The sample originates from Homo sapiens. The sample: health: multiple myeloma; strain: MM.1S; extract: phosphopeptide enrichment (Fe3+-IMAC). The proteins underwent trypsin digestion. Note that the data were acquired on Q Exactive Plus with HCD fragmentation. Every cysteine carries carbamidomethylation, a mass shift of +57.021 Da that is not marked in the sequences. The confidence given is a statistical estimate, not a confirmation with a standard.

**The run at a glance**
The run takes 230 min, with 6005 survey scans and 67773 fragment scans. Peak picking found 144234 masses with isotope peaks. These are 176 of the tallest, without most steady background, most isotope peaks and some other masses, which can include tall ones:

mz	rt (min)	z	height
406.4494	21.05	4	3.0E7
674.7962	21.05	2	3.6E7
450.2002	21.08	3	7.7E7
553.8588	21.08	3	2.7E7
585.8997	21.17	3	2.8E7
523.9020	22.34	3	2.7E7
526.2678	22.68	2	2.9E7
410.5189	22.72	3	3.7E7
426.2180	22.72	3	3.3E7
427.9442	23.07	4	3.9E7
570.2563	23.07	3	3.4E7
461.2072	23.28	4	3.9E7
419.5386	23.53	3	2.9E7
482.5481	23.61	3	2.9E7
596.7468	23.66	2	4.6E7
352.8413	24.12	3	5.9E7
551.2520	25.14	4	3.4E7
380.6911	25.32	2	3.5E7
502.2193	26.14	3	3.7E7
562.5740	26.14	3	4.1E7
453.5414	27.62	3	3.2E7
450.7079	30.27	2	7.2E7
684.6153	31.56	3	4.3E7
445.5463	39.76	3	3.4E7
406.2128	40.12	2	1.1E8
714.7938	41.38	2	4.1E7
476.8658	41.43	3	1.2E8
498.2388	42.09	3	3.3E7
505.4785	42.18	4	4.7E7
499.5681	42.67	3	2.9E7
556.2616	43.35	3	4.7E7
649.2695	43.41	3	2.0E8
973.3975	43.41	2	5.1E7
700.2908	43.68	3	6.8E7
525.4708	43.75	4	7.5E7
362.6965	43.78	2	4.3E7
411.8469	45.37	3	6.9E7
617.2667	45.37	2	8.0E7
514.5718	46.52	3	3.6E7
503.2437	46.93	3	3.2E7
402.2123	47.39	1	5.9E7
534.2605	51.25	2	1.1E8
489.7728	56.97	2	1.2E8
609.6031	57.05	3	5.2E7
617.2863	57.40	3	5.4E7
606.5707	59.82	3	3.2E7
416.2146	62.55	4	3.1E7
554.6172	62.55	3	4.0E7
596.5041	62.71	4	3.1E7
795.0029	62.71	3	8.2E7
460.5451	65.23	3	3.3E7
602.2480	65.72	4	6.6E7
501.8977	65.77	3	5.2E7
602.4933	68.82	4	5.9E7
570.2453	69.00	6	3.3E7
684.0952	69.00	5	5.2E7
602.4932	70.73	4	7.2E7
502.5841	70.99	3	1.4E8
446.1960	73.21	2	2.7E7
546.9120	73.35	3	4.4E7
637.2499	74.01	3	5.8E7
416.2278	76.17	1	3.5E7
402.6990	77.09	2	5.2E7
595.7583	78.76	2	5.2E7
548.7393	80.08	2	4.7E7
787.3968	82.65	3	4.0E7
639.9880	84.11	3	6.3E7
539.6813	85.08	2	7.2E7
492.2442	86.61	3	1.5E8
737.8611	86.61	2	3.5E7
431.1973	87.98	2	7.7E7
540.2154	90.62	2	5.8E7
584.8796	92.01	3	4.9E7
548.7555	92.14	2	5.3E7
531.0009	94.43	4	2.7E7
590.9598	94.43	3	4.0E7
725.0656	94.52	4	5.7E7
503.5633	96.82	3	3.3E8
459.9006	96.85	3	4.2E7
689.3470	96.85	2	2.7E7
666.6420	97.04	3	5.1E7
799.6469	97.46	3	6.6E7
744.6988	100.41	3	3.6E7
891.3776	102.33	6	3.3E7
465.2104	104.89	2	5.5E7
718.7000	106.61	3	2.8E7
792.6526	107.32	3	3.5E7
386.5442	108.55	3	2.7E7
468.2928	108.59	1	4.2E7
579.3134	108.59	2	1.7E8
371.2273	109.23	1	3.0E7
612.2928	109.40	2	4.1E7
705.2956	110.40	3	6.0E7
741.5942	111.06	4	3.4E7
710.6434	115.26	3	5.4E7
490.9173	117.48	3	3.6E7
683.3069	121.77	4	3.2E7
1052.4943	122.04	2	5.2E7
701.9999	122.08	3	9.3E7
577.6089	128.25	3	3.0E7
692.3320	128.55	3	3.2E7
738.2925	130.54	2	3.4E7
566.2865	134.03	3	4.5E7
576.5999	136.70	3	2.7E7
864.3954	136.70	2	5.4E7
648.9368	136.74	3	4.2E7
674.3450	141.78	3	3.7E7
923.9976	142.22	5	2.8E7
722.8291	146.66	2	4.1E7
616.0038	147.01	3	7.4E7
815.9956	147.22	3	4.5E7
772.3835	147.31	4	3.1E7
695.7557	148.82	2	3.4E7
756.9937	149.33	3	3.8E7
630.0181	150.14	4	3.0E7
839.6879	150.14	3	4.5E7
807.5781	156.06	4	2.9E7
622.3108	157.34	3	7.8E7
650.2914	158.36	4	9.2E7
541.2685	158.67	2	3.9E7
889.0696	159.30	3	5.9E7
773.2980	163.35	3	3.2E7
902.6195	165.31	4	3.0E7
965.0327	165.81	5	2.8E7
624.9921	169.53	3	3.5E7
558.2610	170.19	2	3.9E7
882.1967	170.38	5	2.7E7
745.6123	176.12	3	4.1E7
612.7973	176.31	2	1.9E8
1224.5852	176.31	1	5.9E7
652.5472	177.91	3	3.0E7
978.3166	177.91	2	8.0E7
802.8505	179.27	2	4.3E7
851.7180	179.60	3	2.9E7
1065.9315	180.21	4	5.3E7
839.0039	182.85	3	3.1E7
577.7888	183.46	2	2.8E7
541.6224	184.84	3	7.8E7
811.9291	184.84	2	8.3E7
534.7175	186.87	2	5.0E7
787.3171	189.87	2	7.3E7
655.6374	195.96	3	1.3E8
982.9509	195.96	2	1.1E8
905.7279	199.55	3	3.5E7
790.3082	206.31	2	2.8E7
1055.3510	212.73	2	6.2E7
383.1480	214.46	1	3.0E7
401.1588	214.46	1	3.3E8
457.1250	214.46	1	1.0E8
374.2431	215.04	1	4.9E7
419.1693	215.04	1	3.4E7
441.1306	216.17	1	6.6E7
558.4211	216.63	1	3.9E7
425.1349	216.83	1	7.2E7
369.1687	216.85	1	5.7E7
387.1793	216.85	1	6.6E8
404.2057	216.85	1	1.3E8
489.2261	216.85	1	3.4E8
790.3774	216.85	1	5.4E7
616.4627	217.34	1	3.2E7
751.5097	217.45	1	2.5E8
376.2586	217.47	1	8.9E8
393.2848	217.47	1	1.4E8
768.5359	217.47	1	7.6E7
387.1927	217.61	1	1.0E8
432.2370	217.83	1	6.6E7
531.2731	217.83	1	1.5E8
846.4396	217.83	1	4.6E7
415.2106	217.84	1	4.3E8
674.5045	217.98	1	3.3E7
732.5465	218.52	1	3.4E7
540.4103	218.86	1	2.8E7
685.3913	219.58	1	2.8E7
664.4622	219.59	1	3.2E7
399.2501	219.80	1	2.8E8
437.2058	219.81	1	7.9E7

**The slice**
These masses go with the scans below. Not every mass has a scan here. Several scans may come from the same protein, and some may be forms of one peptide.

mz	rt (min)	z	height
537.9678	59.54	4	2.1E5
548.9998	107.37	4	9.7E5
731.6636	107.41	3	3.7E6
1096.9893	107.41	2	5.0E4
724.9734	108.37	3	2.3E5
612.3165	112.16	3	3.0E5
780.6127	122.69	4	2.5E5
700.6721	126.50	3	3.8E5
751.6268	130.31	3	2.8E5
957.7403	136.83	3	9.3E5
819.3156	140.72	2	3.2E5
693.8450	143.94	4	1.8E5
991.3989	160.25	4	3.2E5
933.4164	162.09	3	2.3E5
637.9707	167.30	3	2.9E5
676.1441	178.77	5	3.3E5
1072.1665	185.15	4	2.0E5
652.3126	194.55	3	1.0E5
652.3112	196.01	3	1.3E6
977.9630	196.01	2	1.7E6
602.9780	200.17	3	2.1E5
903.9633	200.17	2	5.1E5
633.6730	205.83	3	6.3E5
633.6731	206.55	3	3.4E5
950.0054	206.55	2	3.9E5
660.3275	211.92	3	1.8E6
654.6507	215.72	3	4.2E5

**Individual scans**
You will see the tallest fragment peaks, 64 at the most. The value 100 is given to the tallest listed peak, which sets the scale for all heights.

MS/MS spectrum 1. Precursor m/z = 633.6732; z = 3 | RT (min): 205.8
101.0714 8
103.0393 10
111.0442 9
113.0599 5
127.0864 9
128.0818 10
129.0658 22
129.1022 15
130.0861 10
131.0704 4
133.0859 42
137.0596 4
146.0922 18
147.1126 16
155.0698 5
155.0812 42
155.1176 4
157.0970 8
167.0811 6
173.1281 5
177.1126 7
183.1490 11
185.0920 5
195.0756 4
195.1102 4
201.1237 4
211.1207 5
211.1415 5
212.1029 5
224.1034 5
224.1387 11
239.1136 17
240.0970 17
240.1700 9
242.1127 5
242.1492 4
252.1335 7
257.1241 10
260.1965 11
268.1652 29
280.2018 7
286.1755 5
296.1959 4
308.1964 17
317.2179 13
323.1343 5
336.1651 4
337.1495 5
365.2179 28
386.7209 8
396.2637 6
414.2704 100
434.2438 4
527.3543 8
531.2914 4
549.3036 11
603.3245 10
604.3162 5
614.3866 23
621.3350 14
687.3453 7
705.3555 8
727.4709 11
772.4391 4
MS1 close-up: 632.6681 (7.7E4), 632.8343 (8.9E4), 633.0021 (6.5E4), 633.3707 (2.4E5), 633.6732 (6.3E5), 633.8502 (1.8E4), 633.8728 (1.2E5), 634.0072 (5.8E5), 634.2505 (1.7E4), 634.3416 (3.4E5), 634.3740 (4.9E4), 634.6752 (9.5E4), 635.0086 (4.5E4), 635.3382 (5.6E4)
Putative IDs: {"QQPPLGPSSS[+79.9663]LLSLPGLK": "long shot, 35%", "QQPPLGPSS[+79.9663]SLLSLPGLK": "long shot, 35%", "QQPPLGPS[+79.9663]SSLLSLPGLK": "long shot, 30%"}
Localization is not certain.
Assignments, assuming the first: {"101.0714": "a1", "129.1022": "y1-H2O", "130.0861": "y1-NH3", "147.1126": "y1", "224.1034": "internal GPS-H2O", "239.1136": "b2-H2O", "240.0970": "b2-NH3", "242.1127": "internal GPS", "257.1241": "b2", "260.1965": "y2", "268.1652": "internal PLG", "308.1964": "internal PPL", "317.2179": "y3", "336.1651": "b3-H2O", "337.1495": "b3-NH3", "365.2179": "internal PPLG", "414.2704": "y4", "527.3543": "y5", "549.3036": "internal PPLGPS", "603.3245": "b6-H2O", "614.3866": "y6", "621.3350": "b6", "727.4709": "y7"}

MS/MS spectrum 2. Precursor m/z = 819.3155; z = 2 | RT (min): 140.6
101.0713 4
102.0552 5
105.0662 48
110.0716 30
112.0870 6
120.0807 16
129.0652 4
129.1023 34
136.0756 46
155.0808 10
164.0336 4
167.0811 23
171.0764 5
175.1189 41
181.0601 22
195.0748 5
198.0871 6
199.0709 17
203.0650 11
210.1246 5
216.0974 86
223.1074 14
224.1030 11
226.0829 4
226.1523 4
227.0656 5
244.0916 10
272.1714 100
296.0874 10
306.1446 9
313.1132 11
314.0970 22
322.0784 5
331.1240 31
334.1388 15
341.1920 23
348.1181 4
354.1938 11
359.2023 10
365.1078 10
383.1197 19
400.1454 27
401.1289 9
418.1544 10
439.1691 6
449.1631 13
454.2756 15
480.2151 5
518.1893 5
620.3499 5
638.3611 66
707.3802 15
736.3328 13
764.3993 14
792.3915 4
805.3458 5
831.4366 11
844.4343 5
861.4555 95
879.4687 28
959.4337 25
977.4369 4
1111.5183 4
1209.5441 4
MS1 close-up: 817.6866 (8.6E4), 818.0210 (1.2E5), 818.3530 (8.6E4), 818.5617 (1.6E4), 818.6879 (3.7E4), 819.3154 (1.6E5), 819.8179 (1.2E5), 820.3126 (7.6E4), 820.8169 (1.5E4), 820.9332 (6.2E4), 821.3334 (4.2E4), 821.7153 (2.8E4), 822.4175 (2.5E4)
Putative IDs: {"SQDSYPGS[+79.9663]PSLS[+79.9663]PR": "very likely, 85%", "SQDS[+79.9663]YPGSPSLS[+79.9663]PR": "long shot, 5%"}
Localization is not certain.
Assignments, assuming the first: {"101.0713": "imm(Q)", "112.0870": "imm(R-NH3)", "136.0756": "imm(Y)", "155.0808": "internal PG", "175.1189": "y1", "198.0871": "b2-H2O", "199.0709": "b2-NH3", "203.0650": "internal DS", "216.0974": "b2", "244.0916": "internal QD", "272.1714": "y2", "313.1132": "b3-H2O", "314.0970": "b3-NH3", "322.0784": "internal PGS[+79.9663]", "331.1240": "b3", "341.1920": "y3-H3PO4", "400.1454": "b4-H2O", "401.1289": "b4-NH3", "418.1544": "b4", "439.1691": "y3", "454.2756": "y4-H3PO4", "480.2151": "y9-H3PO4^2", "638.3611": "y6-H3PO4", "736.3328": "y6", "959.4337": "y9-H3PO4"}

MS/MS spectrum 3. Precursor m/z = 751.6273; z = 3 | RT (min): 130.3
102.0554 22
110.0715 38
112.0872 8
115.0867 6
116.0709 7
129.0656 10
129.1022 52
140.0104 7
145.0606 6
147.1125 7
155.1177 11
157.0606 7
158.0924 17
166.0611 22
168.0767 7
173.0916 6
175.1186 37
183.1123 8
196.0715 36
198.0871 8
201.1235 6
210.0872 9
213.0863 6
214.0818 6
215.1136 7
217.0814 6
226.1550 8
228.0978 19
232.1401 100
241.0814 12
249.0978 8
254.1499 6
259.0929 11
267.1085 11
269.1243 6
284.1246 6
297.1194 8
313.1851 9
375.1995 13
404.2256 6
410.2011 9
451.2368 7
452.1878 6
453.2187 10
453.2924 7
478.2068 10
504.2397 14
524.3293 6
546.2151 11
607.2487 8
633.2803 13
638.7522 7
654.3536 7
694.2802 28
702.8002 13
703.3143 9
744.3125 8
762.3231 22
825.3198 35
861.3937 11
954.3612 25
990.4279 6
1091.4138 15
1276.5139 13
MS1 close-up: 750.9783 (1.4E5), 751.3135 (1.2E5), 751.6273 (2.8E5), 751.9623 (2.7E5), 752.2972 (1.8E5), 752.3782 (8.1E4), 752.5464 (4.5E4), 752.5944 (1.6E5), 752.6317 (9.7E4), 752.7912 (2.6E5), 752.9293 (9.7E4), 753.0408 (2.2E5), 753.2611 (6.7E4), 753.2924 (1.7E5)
Putative IDs: {"GSS[+79.9663]S[+79.9663]ASIVKGQHEMSEMDGR": "long shot, 35%", "GSS[+79.9663]SAS[+79.9663]IVKGQHEMSEMDGR": "long shot, 30%", "GSSS[+79.9663]AS[+79.9663]IVKGQHEMSEMDGR": "long shot, 20%", "GS[+79.9663]SS[+79.9663]ASIVKGQHEMSEMDGR": "long shot, 5%"}
Localization is not certain.
Assignments, assuming the first: {"102.0554": "imm(E)", "110.0715": "imm(H)", "112.0872": "imm(R-NH3)", "145.0606": "b2", "158.0924": "y1-NH3", "175.1186": "y1", "183.1123": "internal SI-H2O", "201.1235": "internal SI", "214.0818": "b3-H3PO4", "215.1136": "y2-NH3", "217.0814": "internal SE", "232.1401": "y2", "249.0978": "internal HE-H2O", "267.1085": "internal HE", "451.2368": "internal KGQH", "452.1878": "internal GQHE", "478.2068": "y4", "546.2151": "y9^2", "607.2487": "y5", "638.7522": "y11^2", "694.2802": "y6", "702.8002": "y12^2", "825.3198": "y7", "954.3612": "y8", "1091.4138": "y9"}

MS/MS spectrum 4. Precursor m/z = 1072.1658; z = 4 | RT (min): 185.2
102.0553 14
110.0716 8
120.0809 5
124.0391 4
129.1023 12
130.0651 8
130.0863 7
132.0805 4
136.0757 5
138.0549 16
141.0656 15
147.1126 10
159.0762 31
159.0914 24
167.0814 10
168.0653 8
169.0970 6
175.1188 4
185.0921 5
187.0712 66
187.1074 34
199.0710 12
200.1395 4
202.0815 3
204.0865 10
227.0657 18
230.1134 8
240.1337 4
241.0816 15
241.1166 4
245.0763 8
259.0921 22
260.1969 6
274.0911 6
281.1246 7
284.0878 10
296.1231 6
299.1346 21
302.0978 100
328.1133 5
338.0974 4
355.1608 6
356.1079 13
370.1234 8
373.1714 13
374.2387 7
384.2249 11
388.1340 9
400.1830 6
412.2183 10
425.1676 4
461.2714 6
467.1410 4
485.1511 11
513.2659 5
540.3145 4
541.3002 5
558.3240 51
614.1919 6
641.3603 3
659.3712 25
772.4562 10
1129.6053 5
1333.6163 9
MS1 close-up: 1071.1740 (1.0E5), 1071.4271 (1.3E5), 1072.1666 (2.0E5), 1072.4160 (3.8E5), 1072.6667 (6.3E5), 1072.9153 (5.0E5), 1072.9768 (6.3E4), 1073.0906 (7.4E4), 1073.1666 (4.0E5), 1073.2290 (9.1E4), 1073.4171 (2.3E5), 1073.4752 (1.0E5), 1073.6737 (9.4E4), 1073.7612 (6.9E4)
Putative IDs: {"GEDVPS[+79.9663]EEEEEEENGFEDRKDDS[+79.9663]DDDGGGWITPSNIK": "very likely, 90%"}
Assignments: {"102.0553": "imm(E)", "120.0809": "imm(F)", "129.1023": "y1-H2O", "130.0863": "y1-NH3", "147.1126": "y1", "159.0762": "a2", "159.0914": "imm(W)", "167.0814": "internal PS-H2O", "185.0921": "internal PS", "187.0712": "b2", "202.0815": "internal SN", "227.0657": "internal ED-H2O", "241.0816": "internal EE-H2O", "245.0763": "internal ED", "259.0921": "internal EE", "260.1969": "y2", "281.1246": "internal PSN-H2O", "284.0878": "b3-H2O", "299.1346": "internal PSN", "302.0978": "b3", "370.1234": "internal EEE-H2O", "374.2387": "y3", "388.1340": "internal EEE", "400.1830": "internal TPSN", "412.2183": "internal PSNI", "461.2714": "y4", "540.3145": "y5-H2O", "541.3002": "y5-NH3", "558.3240": "y5", "641.3603": "y6-H2O", "659.3712": "y6", "772.4562": "y7", "1129.6053": "y11"}

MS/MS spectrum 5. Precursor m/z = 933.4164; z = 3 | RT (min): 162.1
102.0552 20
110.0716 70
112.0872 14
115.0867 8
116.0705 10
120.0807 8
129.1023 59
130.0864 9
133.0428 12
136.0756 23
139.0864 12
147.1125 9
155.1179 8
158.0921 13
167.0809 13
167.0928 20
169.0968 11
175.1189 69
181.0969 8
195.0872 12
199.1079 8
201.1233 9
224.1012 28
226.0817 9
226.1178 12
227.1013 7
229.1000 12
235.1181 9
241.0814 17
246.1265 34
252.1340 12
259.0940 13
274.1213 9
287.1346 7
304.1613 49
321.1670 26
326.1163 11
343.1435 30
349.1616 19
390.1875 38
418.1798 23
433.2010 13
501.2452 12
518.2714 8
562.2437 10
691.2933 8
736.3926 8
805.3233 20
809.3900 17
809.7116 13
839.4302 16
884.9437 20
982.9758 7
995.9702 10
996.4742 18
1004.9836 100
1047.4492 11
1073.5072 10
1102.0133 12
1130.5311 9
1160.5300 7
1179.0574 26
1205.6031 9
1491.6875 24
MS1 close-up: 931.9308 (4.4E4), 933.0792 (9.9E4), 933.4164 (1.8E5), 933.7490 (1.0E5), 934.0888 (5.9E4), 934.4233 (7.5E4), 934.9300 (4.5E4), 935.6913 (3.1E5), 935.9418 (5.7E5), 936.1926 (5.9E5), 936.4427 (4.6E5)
Putative IDs: unassigned

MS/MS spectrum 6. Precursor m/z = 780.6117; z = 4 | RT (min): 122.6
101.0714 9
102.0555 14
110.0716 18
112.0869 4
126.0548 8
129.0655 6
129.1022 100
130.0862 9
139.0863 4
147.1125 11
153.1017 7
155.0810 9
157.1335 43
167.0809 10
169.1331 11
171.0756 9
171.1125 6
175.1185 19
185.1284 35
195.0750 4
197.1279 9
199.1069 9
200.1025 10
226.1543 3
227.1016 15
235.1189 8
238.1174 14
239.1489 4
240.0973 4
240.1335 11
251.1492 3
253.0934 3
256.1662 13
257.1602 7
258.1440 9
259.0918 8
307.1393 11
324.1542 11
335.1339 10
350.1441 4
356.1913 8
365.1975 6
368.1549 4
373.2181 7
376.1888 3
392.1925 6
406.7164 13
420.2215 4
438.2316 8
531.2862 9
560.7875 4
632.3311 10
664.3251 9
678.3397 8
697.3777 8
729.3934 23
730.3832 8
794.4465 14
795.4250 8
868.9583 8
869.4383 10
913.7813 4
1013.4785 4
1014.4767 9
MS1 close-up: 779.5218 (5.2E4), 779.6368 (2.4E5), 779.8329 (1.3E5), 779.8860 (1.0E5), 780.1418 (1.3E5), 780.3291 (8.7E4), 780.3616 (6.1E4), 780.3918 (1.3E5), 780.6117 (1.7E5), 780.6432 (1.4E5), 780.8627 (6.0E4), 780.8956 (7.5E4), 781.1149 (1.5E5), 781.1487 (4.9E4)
Putative IDs: {"ALAAGADS[+79.9663]PKTEEARPSPAPGPGT[+79.9663]PTGTPTR at M+1": "toss-up, 45%", "ALAAGADSPKTEEARPS[+79.9663]PAPGPGT[+79.9663]PTGTPTR at M+1": "toss-up, 40%"}
Localization is not certain.
Assignments, assuming the first: {"102.0555": "imm(E)", "112.0869": "imm(R-NH3)", "157.1335": "a2", "175.1185": "y1", "185.1284": "b2", "200.1025": "internal AAG", "256.1662": "b3", "356.1913": "y3-NH3", "365.1975": "y7^2", "373.2181": "y3", "406.7164": "y8-H3PO4^2", "420.2215": "internal PAPGP", "531.2862": "y5", "560.7875": "y12-H3PO4^2", "632.3311": "y6", "729.3934": "y7", "869.4383": "y9-H3PO4"}

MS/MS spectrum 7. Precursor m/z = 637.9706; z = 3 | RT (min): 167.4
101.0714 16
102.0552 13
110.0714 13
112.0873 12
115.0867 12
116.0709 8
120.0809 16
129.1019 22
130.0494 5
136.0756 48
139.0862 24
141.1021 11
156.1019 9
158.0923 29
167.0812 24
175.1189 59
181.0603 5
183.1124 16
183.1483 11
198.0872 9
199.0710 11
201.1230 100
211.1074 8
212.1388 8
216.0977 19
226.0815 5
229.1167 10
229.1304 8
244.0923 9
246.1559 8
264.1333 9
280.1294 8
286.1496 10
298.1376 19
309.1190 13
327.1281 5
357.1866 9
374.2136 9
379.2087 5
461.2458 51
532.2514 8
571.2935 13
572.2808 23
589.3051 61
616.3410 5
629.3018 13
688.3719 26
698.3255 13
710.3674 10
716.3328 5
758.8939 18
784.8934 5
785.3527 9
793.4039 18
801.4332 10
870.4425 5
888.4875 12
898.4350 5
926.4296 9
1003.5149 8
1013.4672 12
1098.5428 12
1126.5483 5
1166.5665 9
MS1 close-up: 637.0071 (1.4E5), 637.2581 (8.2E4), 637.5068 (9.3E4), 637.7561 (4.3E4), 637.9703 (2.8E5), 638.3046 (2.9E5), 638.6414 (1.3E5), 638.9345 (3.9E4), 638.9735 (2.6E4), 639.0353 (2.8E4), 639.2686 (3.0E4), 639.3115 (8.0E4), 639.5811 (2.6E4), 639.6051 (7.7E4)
Putative IDs: {"DLS[+79.9663]PPRYDSLVQSQAR": "near certain, 99%"}
Assignments: {"101.0714": "imm(Q)", "112.0873": "imm(R-NH3)", "136.0756": "imm(Y)", "158.0923": "y1-NH3", "175.1189": "y1", "198.0872": "internal QS-H2O", "201.1230": "a2", "211.1074": "b2-H2O", "216.0977": "internal QS", "229.1167": "b2", "229.1304": "y2-NH3", "246.1559": "y2", "286.1496": "y5-H2O^2", "298.1376": "b3-H3PO4", "357.1866": "y3-NH3", "374.2136": "y3", "461.2458": "y4", "532.2514": "internal PRYD", "571.2935": "y5-H2O", "572.2808": "y5-NH3", "589.3051": "y5", "629.3018": "internal PPRYD", "688.3719": "y6", "710.3674": "y12^2", "716.3328": "internal PPRYDS", "758.8939": "y13^2", "784.8934": "b14-H3PO4^2", "793.4039": "y14-H3PO4^2", "888.4875": "y8", "926.4296": "b8-H3PO4", "1003.5149": "y9", "1013.4672": "b9-H3PO4", "1126.5483": "b10-H3PO4", "1166.5665": "y10"}

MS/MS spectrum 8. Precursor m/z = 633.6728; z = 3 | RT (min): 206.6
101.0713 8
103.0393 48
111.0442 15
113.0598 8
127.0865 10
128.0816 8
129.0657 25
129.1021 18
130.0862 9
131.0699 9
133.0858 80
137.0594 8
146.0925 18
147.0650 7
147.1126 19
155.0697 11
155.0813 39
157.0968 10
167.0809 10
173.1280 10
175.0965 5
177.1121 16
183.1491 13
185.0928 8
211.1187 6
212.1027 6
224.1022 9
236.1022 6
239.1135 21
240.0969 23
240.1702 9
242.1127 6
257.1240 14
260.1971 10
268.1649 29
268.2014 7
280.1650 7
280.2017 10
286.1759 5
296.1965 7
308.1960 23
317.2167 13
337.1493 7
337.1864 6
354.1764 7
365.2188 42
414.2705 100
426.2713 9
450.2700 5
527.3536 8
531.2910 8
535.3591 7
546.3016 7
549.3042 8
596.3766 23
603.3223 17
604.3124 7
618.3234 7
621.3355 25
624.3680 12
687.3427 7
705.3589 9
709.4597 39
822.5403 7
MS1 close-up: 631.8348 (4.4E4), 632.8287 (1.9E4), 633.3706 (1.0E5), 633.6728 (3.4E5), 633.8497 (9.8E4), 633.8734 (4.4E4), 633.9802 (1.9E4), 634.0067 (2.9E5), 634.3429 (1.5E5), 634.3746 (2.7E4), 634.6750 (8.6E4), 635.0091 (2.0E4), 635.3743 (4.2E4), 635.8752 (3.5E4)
Putative IDs: {"QQPPLGPSSSLLS[+79.9663]LPGLK": "very likely, 95%"}
Assignments: {"101.0713": "a1", "129.1021": "y1-H2O", "130.0862": "y1-NH3", "147.1126": "y1", "224.1022": "internal GPS-H2O", "239.1135": "b2-H2O", "240.0969": "b2-NH3", "242.1127": "internal GPS", "257.1240": "b2", "260.1971": "y2", "268.1649": "internal PLG", "308.1960": "internal PPL", "317.2167": "y3", "337.1493": "b3-NH3", "354.1764": "b3", "365.2188": "internal PPLG", "414.2705": "y4", "527.3536": "y5", "546.3016": "b5-H2O", "549.3042": "internal PPLGPS", "596.3766": "y6-H3PO4", "603.3223": "b6-H2O", "604.3124": "b6-NH3", "621.3355": "b6", "709.4597": "y7-H3PO4", "822.5403": "y8-H3PO4"}

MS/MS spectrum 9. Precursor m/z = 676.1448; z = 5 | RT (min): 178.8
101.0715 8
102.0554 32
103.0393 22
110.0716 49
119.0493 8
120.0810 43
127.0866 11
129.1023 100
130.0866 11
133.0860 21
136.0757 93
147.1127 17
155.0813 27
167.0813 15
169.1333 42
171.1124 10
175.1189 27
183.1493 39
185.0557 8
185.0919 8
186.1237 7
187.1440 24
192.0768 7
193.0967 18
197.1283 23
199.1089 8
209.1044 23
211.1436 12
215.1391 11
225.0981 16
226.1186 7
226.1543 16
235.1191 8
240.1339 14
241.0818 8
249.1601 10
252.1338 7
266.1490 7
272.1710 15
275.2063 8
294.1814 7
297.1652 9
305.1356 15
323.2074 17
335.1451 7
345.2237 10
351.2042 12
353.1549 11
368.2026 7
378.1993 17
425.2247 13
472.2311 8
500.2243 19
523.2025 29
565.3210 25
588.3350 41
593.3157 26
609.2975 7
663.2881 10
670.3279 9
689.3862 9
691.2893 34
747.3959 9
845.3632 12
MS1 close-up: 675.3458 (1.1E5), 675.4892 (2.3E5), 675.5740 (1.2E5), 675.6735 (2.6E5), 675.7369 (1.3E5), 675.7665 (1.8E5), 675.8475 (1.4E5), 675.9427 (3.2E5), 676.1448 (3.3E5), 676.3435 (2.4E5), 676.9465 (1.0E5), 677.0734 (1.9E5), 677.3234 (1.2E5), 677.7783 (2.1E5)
Putative IDs: {"RAS[+79.9663]AGPAPGPVVTAEGLHPSLPSPTGNSTPLGSSK at M+2": "toss-up, 60%"}
Assignments: {"102.0554": "imm(E)", "110.0716": "imm(H)", "129.1023": "y1-H2O", "130.0866": "y1-NH3", "147.1127": "y1", "226.1186": "internal AGP", "252.1338": "internal PGP", "266.1490": "internal PAP", "297.1652": "b3-H3PO4", "351.2042": "internal PGPV", "368.2026": "b4-H3PO4", "378.1993": "y4", "425.2247": "b5-H3PO4", "523.2025": "b5", "588.3350": "y6", "593.3157": "b7-H3PO4", "689.3862": "y7", "691.2893": "b7", "747.3959": "b9-H3PO4", "845.3632": "b9"}

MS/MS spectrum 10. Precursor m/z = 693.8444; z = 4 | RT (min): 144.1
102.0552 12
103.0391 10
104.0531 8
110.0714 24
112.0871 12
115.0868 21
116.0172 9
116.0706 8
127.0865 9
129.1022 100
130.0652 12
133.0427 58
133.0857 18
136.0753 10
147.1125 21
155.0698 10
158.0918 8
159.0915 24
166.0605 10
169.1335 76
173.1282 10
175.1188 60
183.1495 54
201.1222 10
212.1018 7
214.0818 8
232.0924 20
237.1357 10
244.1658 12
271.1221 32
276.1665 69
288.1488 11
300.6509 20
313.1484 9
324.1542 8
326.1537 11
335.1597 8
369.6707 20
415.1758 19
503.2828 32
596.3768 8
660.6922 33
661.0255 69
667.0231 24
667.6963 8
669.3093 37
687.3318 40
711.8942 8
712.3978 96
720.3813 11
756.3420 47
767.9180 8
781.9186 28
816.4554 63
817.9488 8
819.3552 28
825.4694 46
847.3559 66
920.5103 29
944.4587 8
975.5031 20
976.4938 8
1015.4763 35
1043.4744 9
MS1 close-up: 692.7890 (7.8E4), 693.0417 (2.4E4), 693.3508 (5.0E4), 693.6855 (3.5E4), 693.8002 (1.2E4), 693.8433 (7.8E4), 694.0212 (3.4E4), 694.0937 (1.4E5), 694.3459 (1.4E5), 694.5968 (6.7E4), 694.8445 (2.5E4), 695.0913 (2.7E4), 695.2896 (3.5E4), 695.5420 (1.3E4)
Putative IDs: {"MRPNTSCPVPIKVCPRS[+79.9663]PPLETR": "very likely, 90%"}
Assignments: {"102.0552": "imm(E)", "104.0531": "imm(M)", "112.0871": "imm(R-NH3)", "133.0427": "imm(C(cam))", "158.0918": "y1-NH3", "175.1188": "y1", "271.1221": "b2-NH3", "276.1665": "y2", "288.1488": "b2", "300.6509": "b5^2", "313.1484": "internal PNT", "335.1597": "b6-H2O^2", "415.1758": "b7-H2O^2", "669.3093": "b6-H2O", "712.3978": "y6", "816.4554": "y14-H3PO4^2", "819.3552": "a7", "847.3559": "b7", "1015.4763": "a9", "1043.4744": "b9"}

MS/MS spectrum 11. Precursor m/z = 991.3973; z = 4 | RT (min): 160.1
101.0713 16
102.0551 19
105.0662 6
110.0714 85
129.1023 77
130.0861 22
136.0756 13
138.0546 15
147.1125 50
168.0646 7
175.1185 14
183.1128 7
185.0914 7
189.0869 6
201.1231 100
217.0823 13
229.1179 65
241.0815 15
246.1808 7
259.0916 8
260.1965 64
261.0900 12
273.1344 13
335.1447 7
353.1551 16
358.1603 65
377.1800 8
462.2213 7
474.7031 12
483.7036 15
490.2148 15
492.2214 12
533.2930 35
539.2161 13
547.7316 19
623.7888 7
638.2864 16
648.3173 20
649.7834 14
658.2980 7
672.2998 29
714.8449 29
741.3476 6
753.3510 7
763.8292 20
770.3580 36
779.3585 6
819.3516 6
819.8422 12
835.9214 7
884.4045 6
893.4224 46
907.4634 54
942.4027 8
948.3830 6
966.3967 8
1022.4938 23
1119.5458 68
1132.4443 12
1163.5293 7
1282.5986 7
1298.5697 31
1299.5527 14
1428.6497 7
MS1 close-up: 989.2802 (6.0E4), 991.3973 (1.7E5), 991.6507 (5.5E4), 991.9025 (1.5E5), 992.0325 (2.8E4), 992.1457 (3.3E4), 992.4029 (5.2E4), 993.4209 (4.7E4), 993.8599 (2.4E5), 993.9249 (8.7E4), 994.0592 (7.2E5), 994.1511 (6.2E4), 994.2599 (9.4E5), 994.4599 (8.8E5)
Putative IDs: {"SQHHSSTSNQET[+79.9663]SDSEMEMEAEHYPN[+0.9840]GVLGSMSTR at M+1": "very likely, 90%"}
Assignments: {"101.0713": "imm(Q)", "102.0551": "imm(E)", "110.0714": "imm(H)", "136.0756": "imm(Y)", "175.1185": "y1", "335.1447": "b3-H2O", "353.1551": "b3", "462.2213": "a4", "474.7031": "b9-H2O^2", "483.7036": "b9^2", "490.2148": "b4", "539.2161": "b10-NH3^2", "547.7316": "b10^2", "638.2864": "y6", "907.4634": "y9", "948.3830": "b9-H2O", "966.3967": "b9", "1022.4938": "y10", "1119.5458": "y11", "1282.5986": "y12"}

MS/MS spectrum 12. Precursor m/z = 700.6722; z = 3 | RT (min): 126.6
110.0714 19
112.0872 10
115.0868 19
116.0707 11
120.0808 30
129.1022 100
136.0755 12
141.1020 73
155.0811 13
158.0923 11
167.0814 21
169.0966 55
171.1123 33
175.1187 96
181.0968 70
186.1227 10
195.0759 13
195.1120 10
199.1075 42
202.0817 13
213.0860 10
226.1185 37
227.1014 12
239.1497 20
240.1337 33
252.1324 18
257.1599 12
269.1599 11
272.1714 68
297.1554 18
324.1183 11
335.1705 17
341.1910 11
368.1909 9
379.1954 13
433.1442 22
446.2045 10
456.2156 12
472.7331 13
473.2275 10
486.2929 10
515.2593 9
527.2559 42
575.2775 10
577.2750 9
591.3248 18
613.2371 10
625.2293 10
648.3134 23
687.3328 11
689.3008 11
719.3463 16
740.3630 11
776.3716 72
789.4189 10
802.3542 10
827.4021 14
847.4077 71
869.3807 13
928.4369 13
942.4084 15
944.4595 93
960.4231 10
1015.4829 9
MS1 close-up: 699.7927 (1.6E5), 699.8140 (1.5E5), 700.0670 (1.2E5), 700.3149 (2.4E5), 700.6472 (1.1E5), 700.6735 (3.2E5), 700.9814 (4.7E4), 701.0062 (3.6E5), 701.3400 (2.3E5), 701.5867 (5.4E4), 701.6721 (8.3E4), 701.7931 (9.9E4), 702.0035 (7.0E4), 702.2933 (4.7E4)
Putative IDs: {"KQPS[+79.9663]PAPTPTAPAGAACLER": "near certain, 98%"}
Assignments: {"112.0872": "imm(R-NH3)", "120.0808": "b2-H2O^2", "158.0923": "y1-NH3", "169.0966": "b3-NH3^2", "175.1187": "y1", "226.1185": "internal PAG", "239.1497": "b2-H2O", "240.1337": "b2-NH3", "257.1599": "b2", "297.1554": "internal APAG", "368.1909": "internal PAGAA", "433.1442": "internal PS[+79.9663]PA", "472.7331": "y9^2", "577.2750": "y4", "591.3248": "b6-H3PO4", "648.3134": "y5", "689.3008": "b6", "719.3463": "y6", "776.3716": "y7", "789.4189": "b8-H3PO4", "847.4077": "y8", "944.4595": "y9"}

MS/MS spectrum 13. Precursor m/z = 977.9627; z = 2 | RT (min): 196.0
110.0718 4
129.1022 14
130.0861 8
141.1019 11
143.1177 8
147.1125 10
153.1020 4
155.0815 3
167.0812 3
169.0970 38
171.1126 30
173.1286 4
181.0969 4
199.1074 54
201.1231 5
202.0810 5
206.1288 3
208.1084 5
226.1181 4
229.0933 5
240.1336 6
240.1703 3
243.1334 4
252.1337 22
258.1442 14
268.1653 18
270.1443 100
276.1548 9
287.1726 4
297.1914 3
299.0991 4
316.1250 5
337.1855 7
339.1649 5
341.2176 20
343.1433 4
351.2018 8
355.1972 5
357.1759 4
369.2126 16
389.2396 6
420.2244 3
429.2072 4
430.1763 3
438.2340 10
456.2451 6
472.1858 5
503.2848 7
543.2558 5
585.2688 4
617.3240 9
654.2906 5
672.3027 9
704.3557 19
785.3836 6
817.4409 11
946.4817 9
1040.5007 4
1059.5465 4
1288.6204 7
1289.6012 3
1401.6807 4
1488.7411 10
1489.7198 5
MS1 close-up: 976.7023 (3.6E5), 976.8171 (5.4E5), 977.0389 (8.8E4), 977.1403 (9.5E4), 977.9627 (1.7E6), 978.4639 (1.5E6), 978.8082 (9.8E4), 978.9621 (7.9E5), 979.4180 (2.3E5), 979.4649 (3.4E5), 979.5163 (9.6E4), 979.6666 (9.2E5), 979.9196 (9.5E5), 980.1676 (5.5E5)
Putative IDs: {"TPAVSIS[+79.9663]CLELSNNLEK": "near certain, 98%"}
Assignments: {"129.1022": "y1-H2O", "130.0861": "y1-NH3", "141.1019": "internal PA-CO", "147.1125": "y1", "169.0970": "internal PA", "171.1126": "a2", "173.1286": "internal SI-CO", "181.0969": "b2-H2O", "199.1074": "b2", "201.1231": "internal SI", "202.0810": "internal SN", "229.0933": "internal NN", "243.1334": "internal LE", "252.1337": "b3-H2O", "258.1442": "y2-H2O", "268.1653": "internal PAV", "270.1443": "b3", "276.1548": "y2", "316.1250": "internal SNN", "339.1649": "internal NLE-H2O", "341.2176": "a4", "351.2018": "b4-H2O", "355.1972": "internal PAVS", "357.1759": "internal NLE", "369.2126": "b4", "389.2396": "y3", "429.2072": "internal LSNN", "438.2340": "b5-H2O", "456.2451": "b5", "503.2848": "y4", "617.3240": "y5", "704.3557": "y6", "817.4409": "y7", "946.4817": "y8", "1040.5007": "b10-H3PO4", "1288.6204": "y11-H3PO4", "1488.7411": "y13-H3PO4"}

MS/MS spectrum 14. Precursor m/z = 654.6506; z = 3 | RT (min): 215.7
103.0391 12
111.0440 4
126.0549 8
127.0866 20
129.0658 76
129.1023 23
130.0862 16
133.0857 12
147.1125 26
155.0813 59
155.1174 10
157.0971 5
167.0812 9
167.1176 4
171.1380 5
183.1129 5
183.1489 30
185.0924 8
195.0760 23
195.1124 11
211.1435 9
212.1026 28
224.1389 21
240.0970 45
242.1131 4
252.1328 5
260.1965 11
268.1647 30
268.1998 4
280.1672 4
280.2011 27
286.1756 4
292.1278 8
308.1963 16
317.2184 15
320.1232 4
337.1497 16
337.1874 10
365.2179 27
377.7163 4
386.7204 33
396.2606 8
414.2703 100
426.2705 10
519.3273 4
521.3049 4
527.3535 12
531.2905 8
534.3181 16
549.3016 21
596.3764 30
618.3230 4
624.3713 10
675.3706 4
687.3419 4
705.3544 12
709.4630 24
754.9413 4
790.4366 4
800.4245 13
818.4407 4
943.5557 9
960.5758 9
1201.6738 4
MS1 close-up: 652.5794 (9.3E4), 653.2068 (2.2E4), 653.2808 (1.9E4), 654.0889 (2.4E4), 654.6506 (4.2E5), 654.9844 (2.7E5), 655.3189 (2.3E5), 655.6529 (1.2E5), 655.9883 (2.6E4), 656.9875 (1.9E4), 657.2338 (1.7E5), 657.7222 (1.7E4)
Putative IDs: {"[-17.0265]-QQPPLGPS[+79.9663]SSLLS[+79.9663]LPGLK": "long shot, 35%", "[-17.0265]-QQPPLGPSSS[+79.9663]LLS[+79.9663]LPGLK": "long shot, 30%", "[-17.0265]-QQPPLGPSS[+79.9663]SLLS[+79.9663]LPGLK": "long shot, 30%"}
Localization is not certain.
Assignments, assuming the first: {"129.1023": "y1-H2O", "130.0862": "y1-NH3", "147.1125": "y1", "212.1026": "a2", "240.0970": "b2", "260.1965": "y2", "268.1647": "internal PLG", "308.1963": "internal PPL", "317.2184": "y3", "320.1232": "b3-NH3", "337.1497": "b3", "365.2179": "internal PPLG", "396.2606": "y4-H2O", "414.2703": "y4", "527.3535": "y5", "596.3764": "y6-H3PO4", "709.4630": "y7-H3PO4"}

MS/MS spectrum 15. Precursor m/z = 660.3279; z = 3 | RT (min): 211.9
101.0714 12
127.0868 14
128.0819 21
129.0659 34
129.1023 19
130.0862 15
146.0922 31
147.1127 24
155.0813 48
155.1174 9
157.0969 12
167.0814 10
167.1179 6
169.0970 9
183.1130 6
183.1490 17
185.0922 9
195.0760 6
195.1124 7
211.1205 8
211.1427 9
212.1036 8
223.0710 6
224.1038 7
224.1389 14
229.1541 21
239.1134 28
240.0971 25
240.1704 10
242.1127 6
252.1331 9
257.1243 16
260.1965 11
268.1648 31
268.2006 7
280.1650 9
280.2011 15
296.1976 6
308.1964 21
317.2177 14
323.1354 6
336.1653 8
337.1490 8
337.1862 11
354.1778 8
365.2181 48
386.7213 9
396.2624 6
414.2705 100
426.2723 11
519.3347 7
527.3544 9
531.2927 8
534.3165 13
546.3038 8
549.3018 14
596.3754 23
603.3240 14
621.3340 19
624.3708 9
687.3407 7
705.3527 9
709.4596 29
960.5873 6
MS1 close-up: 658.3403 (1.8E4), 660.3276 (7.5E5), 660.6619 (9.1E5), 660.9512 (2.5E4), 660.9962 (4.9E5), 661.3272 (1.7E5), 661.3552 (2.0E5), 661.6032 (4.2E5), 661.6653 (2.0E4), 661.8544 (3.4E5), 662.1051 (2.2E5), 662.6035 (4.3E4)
Putative IDs: {"QQPPLGPSSS[+79.9663]LLS[+79.9663]LPGLK": "long shot, 35%", "QQPPLGPSS[+79.9663]SLLS[+79.9663]LPGLK": "long shot, 35%", "QQPPLGPS[+79.9663]SSLLS[+79.9663]LPGLK": "long shot, 25%"}
Localization is not certain.
Assignments, assuming the first: {"101.0714": "a1", "129.1023": "y1-H2O", "130.0862": "y1-NH3", "147.1127": "y1", "224.1038": "internal GPS-H2O", "239.1134": "b2-H2O", "240.0971": "b2-NH3", "242.1127": "internal GPS", "257.1243": "b2", "260.1965": "y2", "268.1648": "internal PLG", "308.1964": "internal PPL", "317.2177": "y3", "336.1653": "b3-H2O", "337.1490": "b3-NH3", "354.1778": "b3", "365.2181": "internal PPLG", "396.2624": "y4-H2O", "414.2705": "y4", "527.3544": "y5", "546.3038": "b5-H2O", "549.3018": "internal PPLGPS", "596.3754": "y6-H3PO4", "603.3240": "b6-H2O", "621.3340": "b6", "709.4596": "y7-H3PO4"}

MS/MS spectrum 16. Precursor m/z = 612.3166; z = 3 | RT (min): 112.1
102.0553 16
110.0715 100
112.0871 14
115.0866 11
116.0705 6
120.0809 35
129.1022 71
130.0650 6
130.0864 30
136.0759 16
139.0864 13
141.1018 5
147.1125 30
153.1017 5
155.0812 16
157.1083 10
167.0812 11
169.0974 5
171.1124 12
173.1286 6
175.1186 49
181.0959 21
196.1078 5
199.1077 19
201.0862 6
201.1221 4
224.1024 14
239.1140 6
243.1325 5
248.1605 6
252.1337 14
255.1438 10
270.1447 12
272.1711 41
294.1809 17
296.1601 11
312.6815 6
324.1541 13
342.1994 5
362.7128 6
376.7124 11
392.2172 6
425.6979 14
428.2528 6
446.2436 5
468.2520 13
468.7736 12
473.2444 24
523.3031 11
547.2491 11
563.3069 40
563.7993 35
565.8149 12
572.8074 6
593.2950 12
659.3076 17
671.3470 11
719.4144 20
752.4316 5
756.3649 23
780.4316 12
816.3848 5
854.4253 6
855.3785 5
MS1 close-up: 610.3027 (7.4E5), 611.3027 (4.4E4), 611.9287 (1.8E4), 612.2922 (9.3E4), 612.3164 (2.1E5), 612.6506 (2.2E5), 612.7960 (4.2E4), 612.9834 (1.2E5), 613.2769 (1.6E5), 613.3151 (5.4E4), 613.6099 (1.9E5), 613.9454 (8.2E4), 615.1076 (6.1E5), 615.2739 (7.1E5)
Putative IDs: {"RRLS[+79.9663]EQLAHTPTAFK": "near certain, 99%"}
Assignments: {"102.0553": "imm(E)", "110.0715": "imm(H)", "112.0871": "imm(R-NH3)", "120.0809": "imm(F)", "129.1022": "y1-H2O", "130.0864": "y1-NH3", "147.1125": "y1", "157.1083": "b2^2", "248.1605": "b4-H3PO4^2", "252.1337": "internal PTA-H2O", "270.1447": "internal PTA", "294.1809": "y2", "312.6815": "b5-H3PO4^2", "376.7124": "b6-H3PO4^2", "425.6979": "b6^2", "468.7736": "b8-H3PO4^2", "593.2950": "b4"}

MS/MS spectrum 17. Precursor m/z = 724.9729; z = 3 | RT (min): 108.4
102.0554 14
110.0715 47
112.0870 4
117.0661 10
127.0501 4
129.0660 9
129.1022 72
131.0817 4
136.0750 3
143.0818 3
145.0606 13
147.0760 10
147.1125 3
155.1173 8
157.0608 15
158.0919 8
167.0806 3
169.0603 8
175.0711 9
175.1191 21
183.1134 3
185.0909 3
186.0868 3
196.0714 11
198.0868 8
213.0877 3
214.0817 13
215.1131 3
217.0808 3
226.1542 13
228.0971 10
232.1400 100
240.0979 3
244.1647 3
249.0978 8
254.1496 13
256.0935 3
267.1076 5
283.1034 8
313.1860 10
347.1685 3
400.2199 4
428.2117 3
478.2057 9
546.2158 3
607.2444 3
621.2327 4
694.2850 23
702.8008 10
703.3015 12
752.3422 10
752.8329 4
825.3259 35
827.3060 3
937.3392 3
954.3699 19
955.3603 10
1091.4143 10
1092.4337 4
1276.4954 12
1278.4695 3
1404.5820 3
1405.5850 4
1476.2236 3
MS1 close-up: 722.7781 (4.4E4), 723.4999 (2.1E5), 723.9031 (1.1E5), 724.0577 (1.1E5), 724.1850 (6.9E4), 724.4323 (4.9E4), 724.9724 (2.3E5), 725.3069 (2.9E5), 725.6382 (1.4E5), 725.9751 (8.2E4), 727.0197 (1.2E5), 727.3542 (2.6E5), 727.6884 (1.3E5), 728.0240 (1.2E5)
Putative IDs: {"GSS[+79.9663]SASIVKGQHEMSEMDGR": "toss-up, 40%", "GSSSAS[+79.9663]IVKGQHEMSEMDGR": "long shot, 30%", "GSSS[+79.9663]ASIVKGQHEMSEMDGR": "long shot, 20%", "GS[+79.9663]SSASIVKGQHEMSEMDGR": "long shot, 10%"}
Localization is not certain.
Assignments, assuming the first: {"102.0554": "imm(E)", "110.0715": "imm(H)", "112.0870": "imm(R-NH3)", "117.0661": "a2", "127.0501": "b2-H2O", "145.0606": "b2", "158.0919": "y1-NH3", "175.1191": "y1", "186.0868": "internal GQ", "214.0817": "b3-H3PO4", "215.1131": "y2-NH3", "217.0808": "internal SE", "232.1400": "y2", "249.0978": "internal HE-H2O", "267.1076": "internal HE", "347.1685": "y3", "400.2199": "b9-H3PO4^2", "478.2057": "y4", "546.2158": "y9^2", "607.2444": "y5", "694.2850": "y6", "702.8008": "y12^2", "703.3015": "y12^2 isotope", "752.3422": "y13^2", "825.3259": "y7", "937.3392": "y8-NH3", "954.3699": "y8", "1091.4143": "y9", "1276.4954": "y11", "1404.5820": "y12", "1405.5850": "y12 isotope"}

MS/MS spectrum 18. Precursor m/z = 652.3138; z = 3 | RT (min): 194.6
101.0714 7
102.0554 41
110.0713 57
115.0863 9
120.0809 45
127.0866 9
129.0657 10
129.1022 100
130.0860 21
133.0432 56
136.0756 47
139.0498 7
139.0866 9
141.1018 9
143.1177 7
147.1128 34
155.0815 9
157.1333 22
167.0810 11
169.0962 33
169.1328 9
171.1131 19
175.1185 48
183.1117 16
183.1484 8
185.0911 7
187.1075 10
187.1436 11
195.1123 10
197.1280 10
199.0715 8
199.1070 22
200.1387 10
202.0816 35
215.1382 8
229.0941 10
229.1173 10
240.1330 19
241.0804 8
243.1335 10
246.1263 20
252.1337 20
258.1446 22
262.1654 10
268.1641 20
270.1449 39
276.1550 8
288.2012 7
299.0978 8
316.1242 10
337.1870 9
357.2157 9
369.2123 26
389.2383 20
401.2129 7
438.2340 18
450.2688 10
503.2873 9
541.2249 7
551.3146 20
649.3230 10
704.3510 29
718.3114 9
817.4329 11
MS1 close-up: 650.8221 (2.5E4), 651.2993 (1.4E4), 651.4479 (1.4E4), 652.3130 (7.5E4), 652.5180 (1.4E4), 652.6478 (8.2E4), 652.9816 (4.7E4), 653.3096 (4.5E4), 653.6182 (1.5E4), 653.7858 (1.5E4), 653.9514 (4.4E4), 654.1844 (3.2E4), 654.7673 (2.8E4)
Same neutral mass as scan 13, in a different charge state. A modification may sit on another residue here, which would move the fragments between the two sites. Recurring here: scan 13's b3, b4, y1, y2, y3, y4, y6 and y7.
Putative IDs: {"TPAVS[+79.9663]ISCLELSNNLEK": "likely, 65%", "TPAVSIS[+79.9663]CLELSNNLEK": "long shot, 35%"}
Localization is not certain.
Assignments, assuming the first: {"102.0554": "imm(E)", "129.1022": "y1-H2O", "130.0860": "y1-NH3", "133.0432": "imm(C(cam))", "147.1128": "y1", "171.1131": "a2", "199.1070": "b2", "252.1337": "b3-H2O", "258.1446": "y2-H2O", "268.1641": "internal PAV", "270.1449": "b3", "276.1550": "y2", "316.1242": "internal SNN", "369.2123": "b4", "389.2383": "y3", "438.2340": "b5-H3PO4", "503.2873": "y4", "551.3146": "b6-H3PO4", "704.3510": "y6", "718.3114": "b7-H2O", "817.4329": "y7"}

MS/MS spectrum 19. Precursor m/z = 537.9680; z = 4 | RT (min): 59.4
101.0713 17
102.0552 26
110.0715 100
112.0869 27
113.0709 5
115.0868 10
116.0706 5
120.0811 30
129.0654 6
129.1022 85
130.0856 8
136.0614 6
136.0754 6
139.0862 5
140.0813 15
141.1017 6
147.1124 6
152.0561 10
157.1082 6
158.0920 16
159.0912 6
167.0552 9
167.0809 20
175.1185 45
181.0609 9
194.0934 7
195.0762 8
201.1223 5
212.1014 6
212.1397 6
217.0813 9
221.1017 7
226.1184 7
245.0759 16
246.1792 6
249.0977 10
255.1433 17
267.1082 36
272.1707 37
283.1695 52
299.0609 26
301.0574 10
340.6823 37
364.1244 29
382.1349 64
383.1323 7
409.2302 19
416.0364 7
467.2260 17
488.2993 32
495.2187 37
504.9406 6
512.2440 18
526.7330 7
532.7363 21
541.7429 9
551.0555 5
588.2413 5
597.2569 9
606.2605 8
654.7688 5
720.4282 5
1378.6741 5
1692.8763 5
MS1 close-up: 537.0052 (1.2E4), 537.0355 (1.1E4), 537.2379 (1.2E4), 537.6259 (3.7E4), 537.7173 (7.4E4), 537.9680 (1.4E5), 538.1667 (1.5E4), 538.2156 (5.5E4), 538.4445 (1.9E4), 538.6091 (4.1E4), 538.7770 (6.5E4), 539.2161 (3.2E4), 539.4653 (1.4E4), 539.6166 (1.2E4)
Putative IDs: {"HEDLQTDES[+79.9663]SMDDRHPR at M+1": "likely, 65%", "HEDLQTDESS[+79.9663]MDDRHPR at M+1": "long shot, 30%"}
Localization is not certain.
Assignments, assuming the first: {"101.0713": "imm(Q)", "102.0552": "imm(E)", "110.0715": "imm(H)", "112.0869": "imm(R-NH3)", "157.1082": "y1-H2O", "158.0920": "y1-NH3", "175.1185": "y1", "217.0813": "internal TD", "245.0759": "internal ED", "249.0977": "b2-H2O", "255.1433": "y2-NH3", "267.1082": "b2", "272.1707": "y2", "283.1695": "y4^2", "340.6823": "y5^2", "364.1244": "b3-H2O", "382.1349": "b3", "409.2302": "y3", "467.2260": "a4", "495.2187": "b4", "541.7429": "y9-H3PO4^2"}

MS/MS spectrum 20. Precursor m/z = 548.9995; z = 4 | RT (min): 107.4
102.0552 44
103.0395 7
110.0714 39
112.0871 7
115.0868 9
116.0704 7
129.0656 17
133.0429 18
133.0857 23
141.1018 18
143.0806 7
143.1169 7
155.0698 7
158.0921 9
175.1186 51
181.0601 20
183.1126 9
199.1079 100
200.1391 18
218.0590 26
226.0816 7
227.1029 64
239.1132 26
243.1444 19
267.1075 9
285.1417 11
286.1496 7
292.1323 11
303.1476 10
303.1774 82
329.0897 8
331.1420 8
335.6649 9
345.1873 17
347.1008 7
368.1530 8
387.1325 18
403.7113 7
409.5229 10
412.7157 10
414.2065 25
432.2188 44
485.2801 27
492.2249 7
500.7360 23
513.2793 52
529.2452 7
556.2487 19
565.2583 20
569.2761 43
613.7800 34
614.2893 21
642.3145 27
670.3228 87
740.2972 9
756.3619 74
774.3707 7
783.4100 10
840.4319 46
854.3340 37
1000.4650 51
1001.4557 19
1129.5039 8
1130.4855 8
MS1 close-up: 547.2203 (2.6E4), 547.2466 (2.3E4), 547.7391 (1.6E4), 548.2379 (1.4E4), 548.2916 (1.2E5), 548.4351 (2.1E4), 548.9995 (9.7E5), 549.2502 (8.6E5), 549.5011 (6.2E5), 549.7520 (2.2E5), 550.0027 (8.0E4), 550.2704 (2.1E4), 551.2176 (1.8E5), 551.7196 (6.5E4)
Putative IDs: {"STRS[+79.9663]VENLPECGITHEQR": "very likely, 90%", "S[+79.9663]TRSVENLPECGITHEQR": "long shot, 5%"}
Localization is not certain.
Assignments, assuming the first: {"102.0552": "imm(E)", "110.0714": "imm(H)", "112.0871": "imm(R-NH3)", "133.0429": "imm(C(cam))", "158.0921": "y1-NH3", "175.1186": "y1", "199.1079": "internal PE-CO", "218.0590": "internal CG", "227.1029": "internal PE", "239.1132": "internal TH", "267.1075": "internal HE", "285.1417": "y4^2", "286.1496": "y2-NH3", "303.1774": "y2", "329.0897": "internal ECG-H2O", "331.1420": "internal CGI", "335.6649": "y5^2", "345.1873": "b3", "347.1008": "internal ECG", "368.1530": "internal THE", "387.1325": "internal PEC", "409.5229": "y10^3", "414.2065": "b4-H3PO4", "432.2188": "y3", "492.2249": "y8-NH3^2", "500.7360": "y8^2", "513.2793": "b5-H3PO4", "556.2487": "y9-H2O^2", "565.2583": "y9^2", "569.2761": "y4", "613.7800": "y10^2", "642.3145": "b6-H3PO4", "670.3228": "y5", "740.2972": "b6", "756.3619": "b7-H3PO4", "783.4100": "y6", "840.4319": "y7", "854.3340": "b7", "1000.4650": "y8", "1129.5039": "y9"}

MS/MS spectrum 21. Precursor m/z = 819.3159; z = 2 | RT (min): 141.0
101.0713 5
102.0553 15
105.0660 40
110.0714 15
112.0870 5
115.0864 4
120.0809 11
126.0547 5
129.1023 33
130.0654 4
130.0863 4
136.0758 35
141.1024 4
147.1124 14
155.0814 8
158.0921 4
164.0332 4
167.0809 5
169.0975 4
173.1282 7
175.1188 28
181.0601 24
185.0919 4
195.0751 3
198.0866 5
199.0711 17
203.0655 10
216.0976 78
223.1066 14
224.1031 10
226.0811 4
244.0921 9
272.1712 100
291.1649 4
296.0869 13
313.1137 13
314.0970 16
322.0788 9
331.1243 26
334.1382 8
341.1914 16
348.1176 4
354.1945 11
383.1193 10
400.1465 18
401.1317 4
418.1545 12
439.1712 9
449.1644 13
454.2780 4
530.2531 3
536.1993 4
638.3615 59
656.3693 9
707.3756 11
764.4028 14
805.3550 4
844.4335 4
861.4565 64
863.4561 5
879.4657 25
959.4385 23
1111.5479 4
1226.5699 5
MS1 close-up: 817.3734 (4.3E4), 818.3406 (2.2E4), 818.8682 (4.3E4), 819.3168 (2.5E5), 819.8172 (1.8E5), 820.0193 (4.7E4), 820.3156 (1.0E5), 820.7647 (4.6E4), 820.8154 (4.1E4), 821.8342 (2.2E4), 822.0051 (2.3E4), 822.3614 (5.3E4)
Same precursor as scan 2 and at about the same time. Shared peaks include scan 2's b2, b3, b4, y1, y2 and y3.
Putative IDs: {"SQDSYPGS[+79.9663]PSLS[+79.9663]PR": "very likely, 90%"}
Assignments: {"101.0713": "imm(Q)", "112.0870": "imm(R-NH3)", "136.0758": "imm(Y)", "155.0814": "internal PG", "158.0921": "y1-NH3", "167.0809": "internal PS-H2O", "175.1188": "y1", "185.0919": "internal PS", "198.0866": "b2-H2O", "199.0711": "b2-NH3", "203.0655": "internal DS", "216.0976": "b2", "244.0921": "internal QD", "272.1712": "y2", "313.1137": "b3-H2O", "314.0970": "b3-NH3", "322.0788": "internal PGS[+79.9663]", "331.1243": "b3", "341.1914": "y3-H3PO4", "400.1465": "b4-H2O", "401.1317": "b4-NH3", "418.1545": "b4", "439.1712": "y3", "454.2780": "y4-H3PO4", "638.3615": "y6-H3PO4", "805.3550": "y7-H3PO4", "959.4385": "y9-H3PO4"}

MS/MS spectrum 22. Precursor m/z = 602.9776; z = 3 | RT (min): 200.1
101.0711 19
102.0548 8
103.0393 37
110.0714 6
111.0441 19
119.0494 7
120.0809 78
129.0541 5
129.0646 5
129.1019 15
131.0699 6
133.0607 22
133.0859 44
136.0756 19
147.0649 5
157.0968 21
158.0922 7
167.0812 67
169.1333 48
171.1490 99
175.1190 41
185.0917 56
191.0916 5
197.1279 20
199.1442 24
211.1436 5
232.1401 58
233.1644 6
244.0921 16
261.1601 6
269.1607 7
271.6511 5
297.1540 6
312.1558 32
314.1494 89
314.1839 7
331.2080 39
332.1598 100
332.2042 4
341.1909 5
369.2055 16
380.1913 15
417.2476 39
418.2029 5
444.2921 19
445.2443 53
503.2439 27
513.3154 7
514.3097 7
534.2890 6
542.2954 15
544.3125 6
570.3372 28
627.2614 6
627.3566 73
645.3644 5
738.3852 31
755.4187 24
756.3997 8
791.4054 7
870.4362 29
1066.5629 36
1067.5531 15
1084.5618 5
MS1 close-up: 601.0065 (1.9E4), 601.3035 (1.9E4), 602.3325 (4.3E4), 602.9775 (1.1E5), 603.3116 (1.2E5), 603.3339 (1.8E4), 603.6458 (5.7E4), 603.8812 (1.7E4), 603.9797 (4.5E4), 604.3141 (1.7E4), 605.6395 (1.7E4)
Putative IDs: {"VVPSFLPVDQGGS[+79.9663]LVGR": "near certain, 99%"}
Assignments: {"101.0711": "imm(Q)", "120.0809": "imm(F)", "158.0922": "y1-NH3", "171.1490": "a2", "175.1190": "y1", "199.1442": "b2", "232.1401": "y2", "312.1558": "internal PVD", "314.1494": "internal PSF-H2O", "314.1839": "y3-NH3", "331.2080": "y3", "332.1598": "internal PSF", "444.2921": "y4", "445.2443": "internal PSFL", "513.3154": "y5-H3PO4", "542.2954": "internal PSFLP", "570.3372": "y6-H3PO4", "627.3566": "y7-H3PO4", "755.4187": "y8-H3PO4", "870.4362": "y9-H3PO4", "1066.5629": "y11-H3PO4"}

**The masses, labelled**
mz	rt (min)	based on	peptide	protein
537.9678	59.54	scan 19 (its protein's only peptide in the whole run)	HEDLQTDES[+79.9663]SMDDRHPR at M+1 (site uncertain)	RANBP10 (rests on one peptide)
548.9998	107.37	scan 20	STRS[+79.9663]VENLPECGITHEQR (site uncertain)	PI4KB
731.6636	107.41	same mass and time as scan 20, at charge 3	STRS[+79.9663]VENLPECGITHEQR (site uncertain)	PI4KB
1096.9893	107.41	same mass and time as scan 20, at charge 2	STRS[+79.9663]VENLPECGITHEQR (site uncertain)	PI4KB
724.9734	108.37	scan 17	GSS[+79.9663]SASIVKGQHEMSEMDGR (site uncertain)	DSG2
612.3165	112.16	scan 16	RRLS[+79.9663]EQLAHTPTAFK	PI4KB
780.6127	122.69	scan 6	ALAAGADS[+79.9663]PKTEEARPSPAPGPGT[+79.9663]PTGTPTR at M+1 (site uncertain)	TBC1D10B
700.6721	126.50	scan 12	KQPS[+79.9663]PAPTPTAPAGAACLER	BACH2
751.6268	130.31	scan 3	GSS[+79.9663]S[+79.9663]ASIVKGQHEMSEMDGR (site uncertain)	DSG2
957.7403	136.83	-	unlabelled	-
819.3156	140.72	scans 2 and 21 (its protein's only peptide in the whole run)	SQDSYPGS[+79.9663]PSLS[+79.9663]PR	RANBP10 (rests on one peptide)
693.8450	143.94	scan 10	MRPNTSCPVPIKVCPRS[+79.9663]PPLETR	BACH2
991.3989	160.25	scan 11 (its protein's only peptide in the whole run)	SQHHSSTSNQET[+79.9663]SDSEMEMEAEHYPN[+0.9840]GVLGSMSTR at M+1	RANBP10 (rests on one peptide)
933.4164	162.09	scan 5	unlabelled	-
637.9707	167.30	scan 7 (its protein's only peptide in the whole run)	DLS[+79.9663]PPRYDSLVQSQAR	CDK5RAP2 (rests on one peptide)
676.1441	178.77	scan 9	RAS[+79.9663]AGPAPGPVVTAEGLHPSLPSPTGNSTPLGSSK at M+2 (uncertain)	TBC1D10B, if the peptide is right
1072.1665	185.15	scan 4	GEDVPS[+79.9663]EEEEEEENGFEDRKDDS[+79.9663]DDDGGGWITPSNIK	NOB1
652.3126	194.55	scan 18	TPAVS[+79.9663]ISCLELSNNLEK (site uncertain)	SLC30A1
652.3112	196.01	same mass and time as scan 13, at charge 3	TPAVSIS[+79.9663]CLELSNNLEK	SLC30A1
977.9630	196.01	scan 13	TPAVSIS[+79.9663]CLELSNNLEK	SLC30A1
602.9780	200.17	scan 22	VVPSFLPVDQGGS[+79.9663]LVGR	DSG2
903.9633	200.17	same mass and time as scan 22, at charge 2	VVPSFLPVDQGGS[+79.9663]LVGR	DSG2
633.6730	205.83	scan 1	QQPPLGPSSS[+79.9663]LLSLPGLK (site uncertain)	TBC1D10B
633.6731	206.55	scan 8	QQPPLGPSSSLLS[+79.9663]LPGLK	TBC1D10B
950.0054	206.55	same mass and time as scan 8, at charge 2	QQPPLGPSSSLLS[+79.9663]LPGLK	TBC1D10B
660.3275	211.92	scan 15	QQPPLGPSSS[+79.9663]LLS[+79.9663]LPGLK (site uncertain)	TBC1D10B
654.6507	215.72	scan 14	[-17.0265]-QQPPLGPS[+79.9663]SSLLS[+79.9663]LPGLK (site uncertain)	TBC1D10B

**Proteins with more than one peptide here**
- Scans 1, 6, 8, 14 and 15: 2 peptides of TBC1 domain family member 10B (TBC1D10B, Q4KMP7). These scans cover residues 125-155 and 649-666 of its 808 residues. Scan 9 may belong here too.
- Scans 2, 11, 19 and 21: 3 peptides of Ran-binding protein 10 (RANBP10, Q6VN20). These scans cover residues 358-371, 439-473 and 481-497 of its 620 residues.
- Scans 3, 17 and 22: 2 peptides of Desmoglein-2 (DSG2, Q14126). These scans cover residues 668-684 and 698-717 of its 1118 residues.
- Scans 10 and 12: 2 peptides of Transcription regulator protein BACH2 (BACH2, Q9BYV9). These scans cover residues 312-331 and 494-516 of its 841 residues.
- Scans 16 and 20: 2 peptides of Phosphatidylinositol 4-kinase beta (PI4KB, Q9UBF8). These scans cover residues 425-442 and 508-522 of its 816 residues.